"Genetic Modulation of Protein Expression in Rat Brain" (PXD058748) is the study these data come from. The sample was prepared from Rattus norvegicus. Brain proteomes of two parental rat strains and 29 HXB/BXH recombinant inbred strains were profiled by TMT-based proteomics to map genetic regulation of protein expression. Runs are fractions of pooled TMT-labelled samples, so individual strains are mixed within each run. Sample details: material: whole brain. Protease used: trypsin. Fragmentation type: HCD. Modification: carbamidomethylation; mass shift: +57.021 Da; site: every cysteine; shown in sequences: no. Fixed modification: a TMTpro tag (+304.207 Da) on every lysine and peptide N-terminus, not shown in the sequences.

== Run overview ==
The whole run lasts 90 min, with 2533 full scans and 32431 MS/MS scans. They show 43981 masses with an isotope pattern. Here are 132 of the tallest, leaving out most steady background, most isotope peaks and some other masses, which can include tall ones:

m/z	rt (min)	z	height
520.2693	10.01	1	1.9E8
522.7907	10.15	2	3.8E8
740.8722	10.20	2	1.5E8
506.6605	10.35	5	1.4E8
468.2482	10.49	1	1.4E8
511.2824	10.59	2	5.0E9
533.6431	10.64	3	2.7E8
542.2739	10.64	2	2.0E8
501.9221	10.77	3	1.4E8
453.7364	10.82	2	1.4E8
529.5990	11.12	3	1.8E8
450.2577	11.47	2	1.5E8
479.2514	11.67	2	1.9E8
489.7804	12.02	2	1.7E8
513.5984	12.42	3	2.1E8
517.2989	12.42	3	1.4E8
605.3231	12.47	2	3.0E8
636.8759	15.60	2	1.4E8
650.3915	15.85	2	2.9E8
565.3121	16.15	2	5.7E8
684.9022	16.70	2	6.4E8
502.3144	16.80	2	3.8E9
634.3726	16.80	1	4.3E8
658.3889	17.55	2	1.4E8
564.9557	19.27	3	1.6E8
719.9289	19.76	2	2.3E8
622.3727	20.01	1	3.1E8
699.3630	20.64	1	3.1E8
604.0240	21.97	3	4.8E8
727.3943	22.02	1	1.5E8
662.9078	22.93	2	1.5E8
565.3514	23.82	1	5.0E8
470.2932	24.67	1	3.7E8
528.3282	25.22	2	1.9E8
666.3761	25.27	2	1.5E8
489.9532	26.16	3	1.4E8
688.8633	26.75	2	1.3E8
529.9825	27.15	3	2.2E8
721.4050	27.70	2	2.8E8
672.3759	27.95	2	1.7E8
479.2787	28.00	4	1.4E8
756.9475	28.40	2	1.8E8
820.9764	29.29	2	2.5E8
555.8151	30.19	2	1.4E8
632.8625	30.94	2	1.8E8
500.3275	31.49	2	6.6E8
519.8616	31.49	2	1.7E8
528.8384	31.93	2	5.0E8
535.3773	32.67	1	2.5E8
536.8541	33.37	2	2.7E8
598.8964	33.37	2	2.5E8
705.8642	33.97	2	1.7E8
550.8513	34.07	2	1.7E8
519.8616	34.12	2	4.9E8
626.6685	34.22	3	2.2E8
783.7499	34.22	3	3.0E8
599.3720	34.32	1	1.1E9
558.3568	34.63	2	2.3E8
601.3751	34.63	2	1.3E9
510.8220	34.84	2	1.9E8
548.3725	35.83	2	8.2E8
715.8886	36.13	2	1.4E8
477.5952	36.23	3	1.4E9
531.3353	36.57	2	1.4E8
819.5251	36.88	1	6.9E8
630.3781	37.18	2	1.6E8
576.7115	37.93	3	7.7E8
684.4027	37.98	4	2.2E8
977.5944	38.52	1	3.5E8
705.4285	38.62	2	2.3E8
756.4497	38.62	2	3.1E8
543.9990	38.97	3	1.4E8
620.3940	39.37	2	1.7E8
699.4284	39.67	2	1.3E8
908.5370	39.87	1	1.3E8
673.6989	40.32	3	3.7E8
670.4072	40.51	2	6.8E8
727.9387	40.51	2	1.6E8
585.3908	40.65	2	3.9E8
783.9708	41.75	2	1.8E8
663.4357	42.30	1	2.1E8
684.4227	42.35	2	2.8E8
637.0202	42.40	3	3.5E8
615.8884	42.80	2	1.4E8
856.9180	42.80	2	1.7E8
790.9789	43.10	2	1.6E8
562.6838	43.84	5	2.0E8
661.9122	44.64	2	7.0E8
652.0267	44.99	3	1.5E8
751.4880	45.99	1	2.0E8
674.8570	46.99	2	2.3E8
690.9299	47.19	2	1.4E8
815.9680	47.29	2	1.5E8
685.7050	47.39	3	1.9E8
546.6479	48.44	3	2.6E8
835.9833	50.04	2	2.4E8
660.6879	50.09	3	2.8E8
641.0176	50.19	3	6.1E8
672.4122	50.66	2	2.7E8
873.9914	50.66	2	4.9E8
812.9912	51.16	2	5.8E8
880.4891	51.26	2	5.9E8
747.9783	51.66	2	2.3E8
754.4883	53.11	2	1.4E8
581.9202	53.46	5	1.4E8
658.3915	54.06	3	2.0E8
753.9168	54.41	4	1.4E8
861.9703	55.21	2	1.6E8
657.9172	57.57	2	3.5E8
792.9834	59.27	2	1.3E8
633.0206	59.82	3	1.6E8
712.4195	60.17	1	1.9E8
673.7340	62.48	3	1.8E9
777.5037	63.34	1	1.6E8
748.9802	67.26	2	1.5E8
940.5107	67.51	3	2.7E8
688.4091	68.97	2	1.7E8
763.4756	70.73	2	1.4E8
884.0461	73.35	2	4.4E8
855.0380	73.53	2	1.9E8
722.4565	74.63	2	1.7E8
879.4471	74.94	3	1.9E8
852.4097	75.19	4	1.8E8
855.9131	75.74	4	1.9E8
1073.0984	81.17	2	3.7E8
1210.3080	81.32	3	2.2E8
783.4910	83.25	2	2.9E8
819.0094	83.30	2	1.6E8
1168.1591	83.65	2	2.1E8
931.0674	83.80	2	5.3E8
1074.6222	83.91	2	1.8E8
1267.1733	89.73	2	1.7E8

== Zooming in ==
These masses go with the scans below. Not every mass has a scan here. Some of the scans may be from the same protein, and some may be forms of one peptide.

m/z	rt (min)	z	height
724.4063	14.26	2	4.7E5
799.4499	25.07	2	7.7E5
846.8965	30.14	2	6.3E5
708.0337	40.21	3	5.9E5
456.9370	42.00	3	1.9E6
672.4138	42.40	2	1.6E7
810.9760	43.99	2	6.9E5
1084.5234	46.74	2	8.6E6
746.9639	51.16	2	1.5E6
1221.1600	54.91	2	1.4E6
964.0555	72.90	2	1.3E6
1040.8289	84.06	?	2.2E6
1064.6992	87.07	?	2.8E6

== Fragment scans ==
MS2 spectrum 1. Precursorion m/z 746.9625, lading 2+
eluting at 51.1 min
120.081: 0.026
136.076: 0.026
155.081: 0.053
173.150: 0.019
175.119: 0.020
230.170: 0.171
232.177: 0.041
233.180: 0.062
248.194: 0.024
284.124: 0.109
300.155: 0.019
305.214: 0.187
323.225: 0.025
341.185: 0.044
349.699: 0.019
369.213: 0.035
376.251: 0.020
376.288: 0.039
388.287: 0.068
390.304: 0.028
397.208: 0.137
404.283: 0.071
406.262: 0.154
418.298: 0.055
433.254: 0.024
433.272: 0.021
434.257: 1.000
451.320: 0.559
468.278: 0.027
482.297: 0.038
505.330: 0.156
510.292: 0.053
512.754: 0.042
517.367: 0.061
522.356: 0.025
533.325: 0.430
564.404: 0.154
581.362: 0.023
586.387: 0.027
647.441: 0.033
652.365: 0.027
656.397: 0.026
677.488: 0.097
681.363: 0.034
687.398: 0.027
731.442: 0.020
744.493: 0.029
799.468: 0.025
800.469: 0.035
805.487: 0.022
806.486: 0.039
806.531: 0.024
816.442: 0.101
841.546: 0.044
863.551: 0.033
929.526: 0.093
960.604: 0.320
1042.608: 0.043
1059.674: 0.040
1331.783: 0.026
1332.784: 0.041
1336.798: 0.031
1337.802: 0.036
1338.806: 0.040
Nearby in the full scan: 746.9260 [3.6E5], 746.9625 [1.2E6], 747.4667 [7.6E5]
Peak assignments: y1 at 451.320 | y2 at 564.404 | y3 at 677.488 | y4 at 806.531 | y5 at 863.551 | y6 at 960.604 | y7 at 1059.674 | b1 at 434.257 | b2 at 533.325 | b4 at 687.398 | b5 at 816.442 | b6 at 929.526 | b7 at 1042.608 | a1 at 406.262 | a2 at 505.330 | int(PG) at 155.081 | int(PGE) at 284.124 | int(GEL) at 300.155 | int(PGEL) at 397.208 | int(PGELI) at 510.292 | intact tag at 305.214
Assignment: EVPGELIK
Posterior probability: 0.99

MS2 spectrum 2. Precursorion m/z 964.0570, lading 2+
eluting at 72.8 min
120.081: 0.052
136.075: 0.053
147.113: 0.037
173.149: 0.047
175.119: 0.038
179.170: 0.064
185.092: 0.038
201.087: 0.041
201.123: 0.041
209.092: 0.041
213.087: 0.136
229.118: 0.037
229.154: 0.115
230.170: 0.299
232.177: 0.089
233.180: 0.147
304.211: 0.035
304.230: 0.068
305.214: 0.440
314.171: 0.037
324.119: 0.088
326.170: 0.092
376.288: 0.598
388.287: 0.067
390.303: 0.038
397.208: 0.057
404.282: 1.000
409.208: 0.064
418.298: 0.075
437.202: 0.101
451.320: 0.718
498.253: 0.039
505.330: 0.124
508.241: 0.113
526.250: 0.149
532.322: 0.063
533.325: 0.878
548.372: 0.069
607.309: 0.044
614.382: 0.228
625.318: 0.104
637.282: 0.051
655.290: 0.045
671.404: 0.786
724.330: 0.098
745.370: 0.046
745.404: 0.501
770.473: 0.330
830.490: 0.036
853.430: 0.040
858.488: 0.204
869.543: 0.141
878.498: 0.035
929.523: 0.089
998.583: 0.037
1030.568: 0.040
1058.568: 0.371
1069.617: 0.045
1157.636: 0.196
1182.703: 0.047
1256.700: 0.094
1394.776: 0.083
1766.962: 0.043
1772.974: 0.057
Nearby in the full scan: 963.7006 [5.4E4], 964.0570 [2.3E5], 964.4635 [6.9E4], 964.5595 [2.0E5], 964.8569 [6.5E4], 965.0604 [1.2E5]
Peak assignments: y1 at 451.320 | y2 at 614.382 | y3 at 671.404 | y4 at 770.473 | y5 at 869.543 | y6 at 998.583 | y7 at 1069.617 | y8 at 1182.703 | y10 at 1394.776 | b1 at 404.282 | b2 at 533.325 | b4 at 745.404 | b5 at 858.488 | b6 at 929.523 | b7 at 1058.568 | b8 at 1157.636 | b9 at 1256.700 | a1 at 376.288 | a2 at 505.330 | a5 at 830.490 | a7 at 1030.568 | int(PD-CO) at 185.092 | int(AE) at 201.087 | int(DL-CO) at 201.123 | int(PD) at 213.087 | int(DL) at 229.118 | int(LAE) at 314.171 | int(PDL) at 326.170 | int(PDLA) at 397.208 | int(PDLAE) at 526.250 | int(PDLAEV) at 625.318 | immonium Y at 136.075 | intact tag at 305.214
Assignment: VEPDLAEVVGYK
Posterior probability: 0.99

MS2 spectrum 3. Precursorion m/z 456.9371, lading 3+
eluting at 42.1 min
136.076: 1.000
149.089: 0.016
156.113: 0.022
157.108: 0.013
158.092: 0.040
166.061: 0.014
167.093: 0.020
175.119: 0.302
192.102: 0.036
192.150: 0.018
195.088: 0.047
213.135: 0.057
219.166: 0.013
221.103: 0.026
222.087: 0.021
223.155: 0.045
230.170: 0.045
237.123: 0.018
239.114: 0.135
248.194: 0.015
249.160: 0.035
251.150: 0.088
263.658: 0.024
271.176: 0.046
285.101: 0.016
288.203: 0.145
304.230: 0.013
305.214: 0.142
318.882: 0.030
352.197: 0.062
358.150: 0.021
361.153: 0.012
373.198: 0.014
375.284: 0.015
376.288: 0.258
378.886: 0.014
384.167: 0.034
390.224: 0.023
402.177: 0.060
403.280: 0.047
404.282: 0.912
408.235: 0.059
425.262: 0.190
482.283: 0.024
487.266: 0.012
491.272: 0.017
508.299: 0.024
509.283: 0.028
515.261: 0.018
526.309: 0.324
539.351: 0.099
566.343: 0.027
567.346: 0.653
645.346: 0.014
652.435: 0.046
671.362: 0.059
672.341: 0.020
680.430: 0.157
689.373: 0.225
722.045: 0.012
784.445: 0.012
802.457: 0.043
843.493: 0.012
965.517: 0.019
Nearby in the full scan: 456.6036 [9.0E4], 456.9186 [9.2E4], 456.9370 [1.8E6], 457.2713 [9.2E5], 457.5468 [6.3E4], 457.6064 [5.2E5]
Peak assignments: y1 at 175.119 | y2 at 288.203 | y3 at 425.262 | y3^2 at 213.135 | y4 at 526.309 | y4^2 at 263.658 | y5 at 689.373 | y6 at 802.457 | y7 at 965.517 | b1 at 404.282 | b2 at 567.346 | b3 at 680.430 | b4 at 843.493 | y1-H2O at 157.108 | y1-NH3 at 158.092 | y2-NH3 at 271.176 | y3-NH3 at 408.235 | y4-H2O at 508.299 | y4-NH3 at 509.283 | y5-H2O at 671.362 | y5-NH3 at 672.341 | y6-H2O at 784.445 | a1 at 376.288 | a2 at 539.351 | a3 at 652.435 | int(TH-H2O) at 221.103 | int(HL-CO) at 223.155 | int(TH) at 239.114 | int(HL) at 251.150 | int(THL) at 352.197 | int(YTH-H2O) at 384.167 | int(YTH) at 402.177 | int(LYTH) at 515.261 | immonium Y at 136.076 | intact tag at 305.214
Assignment: VYLYTHLR
Posterior probability: 0.99

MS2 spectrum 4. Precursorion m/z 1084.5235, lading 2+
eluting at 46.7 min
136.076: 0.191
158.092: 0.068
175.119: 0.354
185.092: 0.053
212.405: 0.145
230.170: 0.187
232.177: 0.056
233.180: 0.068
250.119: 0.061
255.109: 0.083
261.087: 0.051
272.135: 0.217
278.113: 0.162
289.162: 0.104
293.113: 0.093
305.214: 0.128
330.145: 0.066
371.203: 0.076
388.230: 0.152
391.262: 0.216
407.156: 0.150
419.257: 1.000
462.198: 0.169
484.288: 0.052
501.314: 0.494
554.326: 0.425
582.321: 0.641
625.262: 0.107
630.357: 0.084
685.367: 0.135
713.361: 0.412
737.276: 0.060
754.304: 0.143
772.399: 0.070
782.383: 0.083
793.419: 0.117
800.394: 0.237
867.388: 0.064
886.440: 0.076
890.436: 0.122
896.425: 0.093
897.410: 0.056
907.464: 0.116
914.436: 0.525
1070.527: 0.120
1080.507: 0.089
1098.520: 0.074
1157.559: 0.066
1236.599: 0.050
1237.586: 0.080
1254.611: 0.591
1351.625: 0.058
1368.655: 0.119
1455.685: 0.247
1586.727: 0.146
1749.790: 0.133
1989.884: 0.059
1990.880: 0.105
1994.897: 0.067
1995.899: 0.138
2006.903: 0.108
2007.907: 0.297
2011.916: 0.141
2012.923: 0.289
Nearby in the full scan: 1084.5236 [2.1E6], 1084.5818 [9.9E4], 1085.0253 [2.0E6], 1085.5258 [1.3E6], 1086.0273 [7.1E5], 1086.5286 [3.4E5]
Peak assignments: y1 at 175.119 | y2 at 289.162 | y3 at 388.230 | y4 at 501.314 | y5 at 630.357 | y6 at 793.419 | y7 at 907.464 | y8 at 1070.527 | y9 at 1157.559 | y10 at 1254.611 | y11 at 1368.655 | y12 at 1455.685 | y13 at 1586.727 | y14 at 1749.790 | b1 at 419.257 | b2 at 582.321 | b3 at 713.361 | b4 at 800.394 | b5 at 914.436 | b7 at 1098.520 | y1-NH3 at 158.092 | y2-NH3 at 272.135 | y3-NH3 at 371.203 | y4-NH3 at 484.288 | y7-NH3 at 890.436 | y10-H2O at 1236.599 | y10-NH3 at 1237.586 | y11-NH3 at 1351.625 | b4-H2O at 782.383 | b5-H2O at 896.425 | b5-NH3 at 897.410 | b7-H2O at 1080.507 | a1 at 391.262 | a2 at 554.326 | a3 at 685.367 | a4 at 772.399 | a5 at 886.440 | int(PS) at 185.092 | int(YN-CO) at 250.119 | int(YN) at 278.113 | int(YE) at 293.113 | int(NYE) at 407.156 | int(NPSY) at 462.198 | int(PSYNY) at 625.262 | int(PSYNYE) at 754.304 | immonium Y at 136.076 | intact tag at 305.214
Assignment: NYMSNPSYNYEIVNR
Posterior probability: 0.99

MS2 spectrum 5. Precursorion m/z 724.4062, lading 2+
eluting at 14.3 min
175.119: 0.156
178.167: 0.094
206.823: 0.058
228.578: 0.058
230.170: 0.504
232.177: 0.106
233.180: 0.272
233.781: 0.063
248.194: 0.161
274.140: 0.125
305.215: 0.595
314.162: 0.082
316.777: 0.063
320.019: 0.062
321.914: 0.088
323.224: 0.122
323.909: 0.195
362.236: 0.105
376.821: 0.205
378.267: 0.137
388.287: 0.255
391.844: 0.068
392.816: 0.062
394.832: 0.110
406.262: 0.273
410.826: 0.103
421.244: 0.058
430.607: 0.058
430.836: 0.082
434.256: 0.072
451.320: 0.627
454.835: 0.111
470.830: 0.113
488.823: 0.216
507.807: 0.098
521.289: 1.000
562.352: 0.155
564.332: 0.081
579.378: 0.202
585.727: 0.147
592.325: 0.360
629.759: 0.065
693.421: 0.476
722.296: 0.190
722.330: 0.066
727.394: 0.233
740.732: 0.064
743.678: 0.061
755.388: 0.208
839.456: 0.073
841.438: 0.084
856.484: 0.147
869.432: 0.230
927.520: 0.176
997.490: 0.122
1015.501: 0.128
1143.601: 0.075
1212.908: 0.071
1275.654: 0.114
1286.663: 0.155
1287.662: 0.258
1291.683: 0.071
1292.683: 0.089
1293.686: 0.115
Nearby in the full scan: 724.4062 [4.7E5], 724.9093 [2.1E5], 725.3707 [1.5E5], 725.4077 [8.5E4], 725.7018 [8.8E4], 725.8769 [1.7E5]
Peak assignments: y1 at 451.320 | y2 at 579.378 | y3 at 693.421 | y4 at 856.484 | y5 at 927.520 | b1 at 406.262 | b2 at 521.289 | b3 at 592.325 | b4 at 755.388 | b5 at 869.432 | b6 at 997.490 | y2-NH3 at 562.352 | y4-NH3 at 839.456 | a1 at 378.267 | a3 at 564.332 | a4 at 727.394 | a5 at 841.438 | intact tag at 305.215
Assignment: TDAYNQK
Posterior probability: 0.99

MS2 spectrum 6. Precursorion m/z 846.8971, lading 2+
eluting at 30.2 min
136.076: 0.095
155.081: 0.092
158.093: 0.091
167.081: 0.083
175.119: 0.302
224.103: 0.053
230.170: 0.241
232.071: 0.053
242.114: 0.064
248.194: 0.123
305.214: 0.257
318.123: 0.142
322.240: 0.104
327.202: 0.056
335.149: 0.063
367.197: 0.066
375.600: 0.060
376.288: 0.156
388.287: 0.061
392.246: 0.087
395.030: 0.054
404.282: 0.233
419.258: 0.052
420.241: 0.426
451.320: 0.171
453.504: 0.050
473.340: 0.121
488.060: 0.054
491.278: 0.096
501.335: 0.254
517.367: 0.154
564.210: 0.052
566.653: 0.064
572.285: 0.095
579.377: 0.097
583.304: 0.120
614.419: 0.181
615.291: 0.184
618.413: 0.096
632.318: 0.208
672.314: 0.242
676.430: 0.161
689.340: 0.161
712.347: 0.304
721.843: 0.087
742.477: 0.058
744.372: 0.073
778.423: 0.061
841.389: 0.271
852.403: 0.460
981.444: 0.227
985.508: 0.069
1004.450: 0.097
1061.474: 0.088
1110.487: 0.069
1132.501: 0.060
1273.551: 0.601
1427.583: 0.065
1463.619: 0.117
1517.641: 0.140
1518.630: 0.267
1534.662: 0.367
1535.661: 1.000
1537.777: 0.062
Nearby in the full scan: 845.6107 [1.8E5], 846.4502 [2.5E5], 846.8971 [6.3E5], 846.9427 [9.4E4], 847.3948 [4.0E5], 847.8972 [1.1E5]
Peak assignments: y1 at 175.119 | y2 at 335.149 | y5 at 632.318 | y6 at 689.340 | y7 at 852.403 | y8 at 981.444 | y9 at 1110.487 | y10 at 1273.551 | b1 at 420.241 | b2 at 583.304 | b3 at 712.347 | b4 at 841.389 | b5 at 1004.450 | b6 at 1061.474 | y1-NH3 at 158.093 | y2-NH3 at 318.123 | y5-NH3 at 615.291 | y6-NH3 at 672.314 | a1 at 392.246 | int(GP) at 155.081 | int(GPS-H2O) at 224.103 | int(GPS) at 242.114 | immonium Y at 136.076 | intact tag at 305.214
Assignment: DYEEYGPSICR
Posterior probability: 0.99

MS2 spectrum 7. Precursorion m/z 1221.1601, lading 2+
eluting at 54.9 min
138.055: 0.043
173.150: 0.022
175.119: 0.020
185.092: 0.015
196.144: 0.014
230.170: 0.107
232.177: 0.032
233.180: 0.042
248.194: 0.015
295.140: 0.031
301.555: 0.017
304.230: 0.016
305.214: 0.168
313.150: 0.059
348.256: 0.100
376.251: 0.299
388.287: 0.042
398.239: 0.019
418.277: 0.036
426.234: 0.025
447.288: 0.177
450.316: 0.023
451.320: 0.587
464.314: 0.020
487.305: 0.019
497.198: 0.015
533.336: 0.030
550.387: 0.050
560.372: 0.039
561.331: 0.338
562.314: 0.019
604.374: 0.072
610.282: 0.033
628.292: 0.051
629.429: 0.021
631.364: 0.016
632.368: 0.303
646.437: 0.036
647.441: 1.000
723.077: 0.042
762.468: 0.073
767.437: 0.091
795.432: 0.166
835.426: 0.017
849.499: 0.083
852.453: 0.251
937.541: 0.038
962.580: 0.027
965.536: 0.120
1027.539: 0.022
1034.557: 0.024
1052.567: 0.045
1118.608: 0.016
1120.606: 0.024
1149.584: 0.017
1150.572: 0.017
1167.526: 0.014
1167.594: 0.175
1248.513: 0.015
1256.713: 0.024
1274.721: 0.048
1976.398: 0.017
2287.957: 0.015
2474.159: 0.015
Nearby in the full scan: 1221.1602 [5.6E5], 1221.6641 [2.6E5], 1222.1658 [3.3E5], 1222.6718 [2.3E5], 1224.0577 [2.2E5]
Peak assignments: y1 at 451.320 | y2 at 550.387 | y3 at 647.441 | y4 at 762.468 | y5 at 849.499 | y6 at 962.580 | y9 at 1274.721 | b1 at 376.251 | b2 at 447.288 | b3 at 561.331 | b4 at 632.368 | b5 at 795.432 | b6 at 852.453 | b7 at 965.536 | b8 at 1052.567 | b9 at 1167.594 | y3-H2O at 629.429 | y9-H2O at 1256.713 | b6-NH3 at 835.426 | b8-H2O at 1034.557 | b9-H2O at 1149.584 | b9-NH3 at 1150.572 | a1 at 348.256 | a3 at 533.336 | a4 at 604.374 | a5 at 767.437 | a7 at 937.541 | int(PS) at 185.092 | int(PSQ-H2O) at 295.140 | int(PSQ) at 313.150 | int(PSQI) at 426.234 | int(PSQISD) at 628.292 | intact tag at 305.214
Assignment: AANAYGISDPSQISDPVK
Posterior probability: 0.99

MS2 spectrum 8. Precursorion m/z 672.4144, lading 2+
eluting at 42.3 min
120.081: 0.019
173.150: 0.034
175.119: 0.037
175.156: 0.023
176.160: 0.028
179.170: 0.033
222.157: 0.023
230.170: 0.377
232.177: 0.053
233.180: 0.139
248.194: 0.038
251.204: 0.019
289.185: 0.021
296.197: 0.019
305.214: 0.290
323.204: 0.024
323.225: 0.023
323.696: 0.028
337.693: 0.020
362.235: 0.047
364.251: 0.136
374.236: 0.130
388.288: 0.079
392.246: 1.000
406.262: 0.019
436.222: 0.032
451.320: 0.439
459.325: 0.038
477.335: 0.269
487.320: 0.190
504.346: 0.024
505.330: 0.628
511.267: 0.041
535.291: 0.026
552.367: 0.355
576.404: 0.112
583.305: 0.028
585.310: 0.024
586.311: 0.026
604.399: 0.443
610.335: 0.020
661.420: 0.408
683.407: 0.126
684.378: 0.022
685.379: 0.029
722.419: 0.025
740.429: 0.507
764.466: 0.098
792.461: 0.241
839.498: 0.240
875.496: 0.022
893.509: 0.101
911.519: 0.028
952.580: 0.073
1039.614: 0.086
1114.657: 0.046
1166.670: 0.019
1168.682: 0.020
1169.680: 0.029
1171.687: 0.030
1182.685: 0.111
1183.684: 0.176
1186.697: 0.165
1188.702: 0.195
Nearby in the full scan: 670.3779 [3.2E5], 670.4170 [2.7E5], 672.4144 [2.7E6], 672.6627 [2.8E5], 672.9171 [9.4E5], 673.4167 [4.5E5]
Peak assignments: y1 at 451.320 | y2 at 552.367 | y3 at 683.407 | y4 at 740.429 | y5 at 839.498 | y6 at 952.580 | b1 at 392.246 | b2 at 505.330 | b3 at 604.399 | b4 at 661.420 | b5 at 792.461 | b6 at 893.509 | y4-H2O at 722.419 | b2-H2O at 487.320 | b6-H2O at 875.496 | a1 at 364.251 | a2 at 477.335 | a3 at 576.404 | a5 at 764.466 | intact tag at 305.214
Assignment: SIVGMTK
Posterior probability: 0.99

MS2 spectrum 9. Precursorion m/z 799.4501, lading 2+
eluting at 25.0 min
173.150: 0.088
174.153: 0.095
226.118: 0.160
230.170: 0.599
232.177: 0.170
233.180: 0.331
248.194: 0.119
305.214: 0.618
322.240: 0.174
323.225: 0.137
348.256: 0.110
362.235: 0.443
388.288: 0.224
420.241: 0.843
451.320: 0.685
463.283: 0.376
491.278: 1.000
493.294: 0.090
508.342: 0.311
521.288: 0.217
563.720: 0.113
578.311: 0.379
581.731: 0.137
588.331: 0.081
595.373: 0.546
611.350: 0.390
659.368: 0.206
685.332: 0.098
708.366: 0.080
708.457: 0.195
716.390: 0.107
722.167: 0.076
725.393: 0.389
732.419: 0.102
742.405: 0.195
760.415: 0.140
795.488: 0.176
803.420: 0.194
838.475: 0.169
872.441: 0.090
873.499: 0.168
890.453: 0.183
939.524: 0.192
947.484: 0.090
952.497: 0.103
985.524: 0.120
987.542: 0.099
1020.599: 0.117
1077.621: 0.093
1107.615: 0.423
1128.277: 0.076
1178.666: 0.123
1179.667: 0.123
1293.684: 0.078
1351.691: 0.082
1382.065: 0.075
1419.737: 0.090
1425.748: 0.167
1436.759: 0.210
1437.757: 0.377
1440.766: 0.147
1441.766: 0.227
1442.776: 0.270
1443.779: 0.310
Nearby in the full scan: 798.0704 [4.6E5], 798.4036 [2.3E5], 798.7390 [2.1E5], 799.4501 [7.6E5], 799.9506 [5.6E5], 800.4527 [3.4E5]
Peak assignments: y1 at 451.320 | y2 at 611.350 | y3 at 725.393 | y4 at 838.475 | y5 at 939.524 | y7 at 1107.615 | b1 at 362.235 | b2 at 491.278 | b3 at 588.331 | b4 at 659.368 | b5 at 760.415 | b6 at 873.499 | b7 at 987.542 | y3-NH3 at 708.366 | b5-H2O at 742.405 | a2 at 463.283 | a5 at 732.419 | intact tag at 305.214
Assignment: GEPATLNCK
Posterior probability: 0.99

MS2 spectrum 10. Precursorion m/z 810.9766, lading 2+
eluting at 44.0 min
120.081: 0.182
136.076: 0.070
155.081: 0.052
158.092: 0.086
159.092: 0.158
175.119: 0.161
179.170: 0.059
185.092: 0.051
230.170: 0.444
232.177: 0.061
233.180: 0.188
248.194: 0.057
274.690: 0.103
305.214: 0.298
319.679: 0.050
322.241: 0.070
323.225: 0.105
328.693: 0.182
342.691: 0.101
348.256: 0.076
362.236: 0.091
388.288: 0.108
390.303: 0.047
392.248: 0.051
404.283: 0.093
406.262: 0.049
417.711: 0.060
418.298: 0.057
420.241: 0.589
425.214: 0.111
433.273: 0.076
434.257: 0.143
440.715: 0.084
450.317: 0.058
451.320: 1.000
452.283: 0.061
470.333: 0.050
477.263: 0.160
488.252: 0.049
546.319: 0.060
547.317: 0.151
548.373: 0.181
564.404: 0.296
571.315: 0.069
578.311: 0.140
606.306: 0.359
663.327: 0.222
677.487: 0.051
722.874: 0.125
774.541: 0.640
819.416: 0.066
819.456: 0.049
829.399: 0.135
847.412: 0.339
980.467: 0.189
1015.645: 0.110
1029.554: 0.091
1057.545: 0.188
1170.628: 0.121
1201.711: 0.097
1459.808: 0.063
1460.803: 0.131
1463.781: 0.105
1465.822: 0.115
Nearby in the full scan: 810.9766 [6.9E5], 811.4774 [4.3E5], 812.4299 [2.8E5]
Peak assignments: y1 at 451.320 | y2 at 564.404 | y3 at 677.487 | y4 at 774.541 | y7 at 1015.645 | y9 at 1201.711 | b1 at 420.241 | b2 at 477.263 | b3 at 606.306 | b4 at 663.327 | b6 at 847.412 | b8 at 1057.545 | b9 at 1170.628 | b6-H2O at 829.399 | a1 at 392.248 | a3 at 578.311 | a6 at 819.416 | a8 at 1029.554 | int(GP) at 155.081 | int(PS) at 185.092 | intact tag at 305.214
Assignment: DGEGPSPLLK
Posterior probability: 0.99

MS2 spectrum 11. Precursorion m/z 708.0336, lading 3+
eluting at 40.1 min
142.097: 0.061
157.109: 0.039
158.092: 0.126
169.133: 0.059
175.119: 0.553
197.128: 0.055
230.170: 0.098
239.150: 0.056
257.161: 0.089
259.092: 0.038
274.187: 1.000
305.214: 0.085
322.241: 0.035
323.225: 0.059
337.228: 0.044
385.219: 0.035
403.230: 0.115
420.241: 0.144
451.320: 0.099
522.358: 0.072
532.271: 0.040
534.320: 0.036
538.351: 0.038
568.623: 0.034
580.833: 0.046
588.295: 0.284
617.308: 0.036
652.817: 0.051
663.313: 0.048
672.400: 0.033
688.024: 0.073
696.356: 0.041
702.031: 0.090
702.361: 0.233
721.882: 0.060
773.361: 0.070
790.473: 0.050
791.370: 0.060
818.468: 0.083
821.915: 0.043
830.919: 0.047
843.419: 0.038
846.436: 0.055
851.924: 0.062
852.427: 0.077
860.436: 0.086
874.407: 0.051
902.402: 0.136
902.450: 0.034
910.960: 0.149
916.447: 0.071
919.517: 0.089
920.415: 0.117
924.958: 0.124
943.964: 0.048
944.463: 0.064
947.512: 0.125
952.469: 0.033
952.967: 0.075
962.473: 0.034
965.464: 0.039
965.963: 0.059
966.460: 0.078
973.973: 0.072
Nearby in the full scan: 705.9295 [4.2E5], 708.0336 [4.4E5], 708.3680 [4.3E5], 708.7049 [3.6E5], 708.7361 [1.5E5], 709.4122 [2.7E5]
Peak assignments: y1 at 175.119 | y2 at 274.187 | y3 at 403.230 | y4 at 532.271 | y5 at 663.313 | y6 at 791.370 | y7 at 920.415 | y9^2 at 588.295 | y10^2 at 652.817 | y13^2 at 851.924 | b1 at 420.241 | b4 at 818.468 | b5 at 947.512 | b11^2 at 860.436 | b12^2 at 924.958 | y1-H2O at 157.109 | y1-NH3 at 158.092 | y2-NH3 at 257.161 | y3-H2O at 385.219 | y6-H2O at 773.361 | y7-H2O at 902.402 | y13-NH3^2 at 843.419 | b3-NH3 at 672.400 | b9-NH3^2 at 721.882 | b12-NH3^2 at 916.447 | a4 at 790.473 | a5 at 919.517 | parent-H2O^3 at 702.031 | parent-NH3^3 at 702.361 | int(EE) at 259.092 | intact tag at 305.214 | y13^2 13C at 852.427
Assignment: DRLEEVREQMEEVR
Posterior probability: 0.99

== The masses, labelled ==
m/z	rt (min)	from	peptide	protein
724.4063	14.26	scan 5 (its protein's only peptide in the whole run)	TDAYNQK	Tenm3 (rests on one peptide)
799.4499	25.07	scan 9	GEPATLNCK	Robo1
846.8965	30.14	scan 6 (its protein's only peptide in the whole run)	DYEEYGPSICR	Actr3b (rests on one peptide)
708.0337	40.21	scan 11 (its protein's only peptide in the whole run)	DRLEEVREQMEEVR	Apoe (rests on one peptide)
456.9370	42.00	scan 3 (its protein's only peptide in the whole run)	VYLYTHLR	SBF1/SBF2 domain-containing protein (A6IZL7) (rests on one peptide)
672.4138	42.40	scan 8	SIVGMTK	Snx2
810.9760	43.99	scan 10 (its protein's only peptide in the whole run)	DGEGPSPLLK	Alas1 (rests on one peptide)
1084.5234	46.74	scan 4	NYMSNPSYNYEIVNR	Dync1h1
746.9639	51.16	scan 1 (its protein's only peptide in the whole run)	EVPGELIK	Dock11 (rests on one peptide)
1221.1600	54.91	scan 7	AANAYGISDPSQISDPVK	Robo1
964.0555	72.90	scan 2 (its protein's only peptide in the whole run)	VEPDLAEVVGYK	Nudt19 (rests on one peptide)
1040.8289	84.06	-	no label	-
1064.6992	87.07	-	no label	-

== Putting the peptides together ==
- Scans 7 and 9: 2 peptides of Roundabout homolog 1 (Robo1, O55005). These scans cover residues 82-90 and 636-653 of its 1651 residues.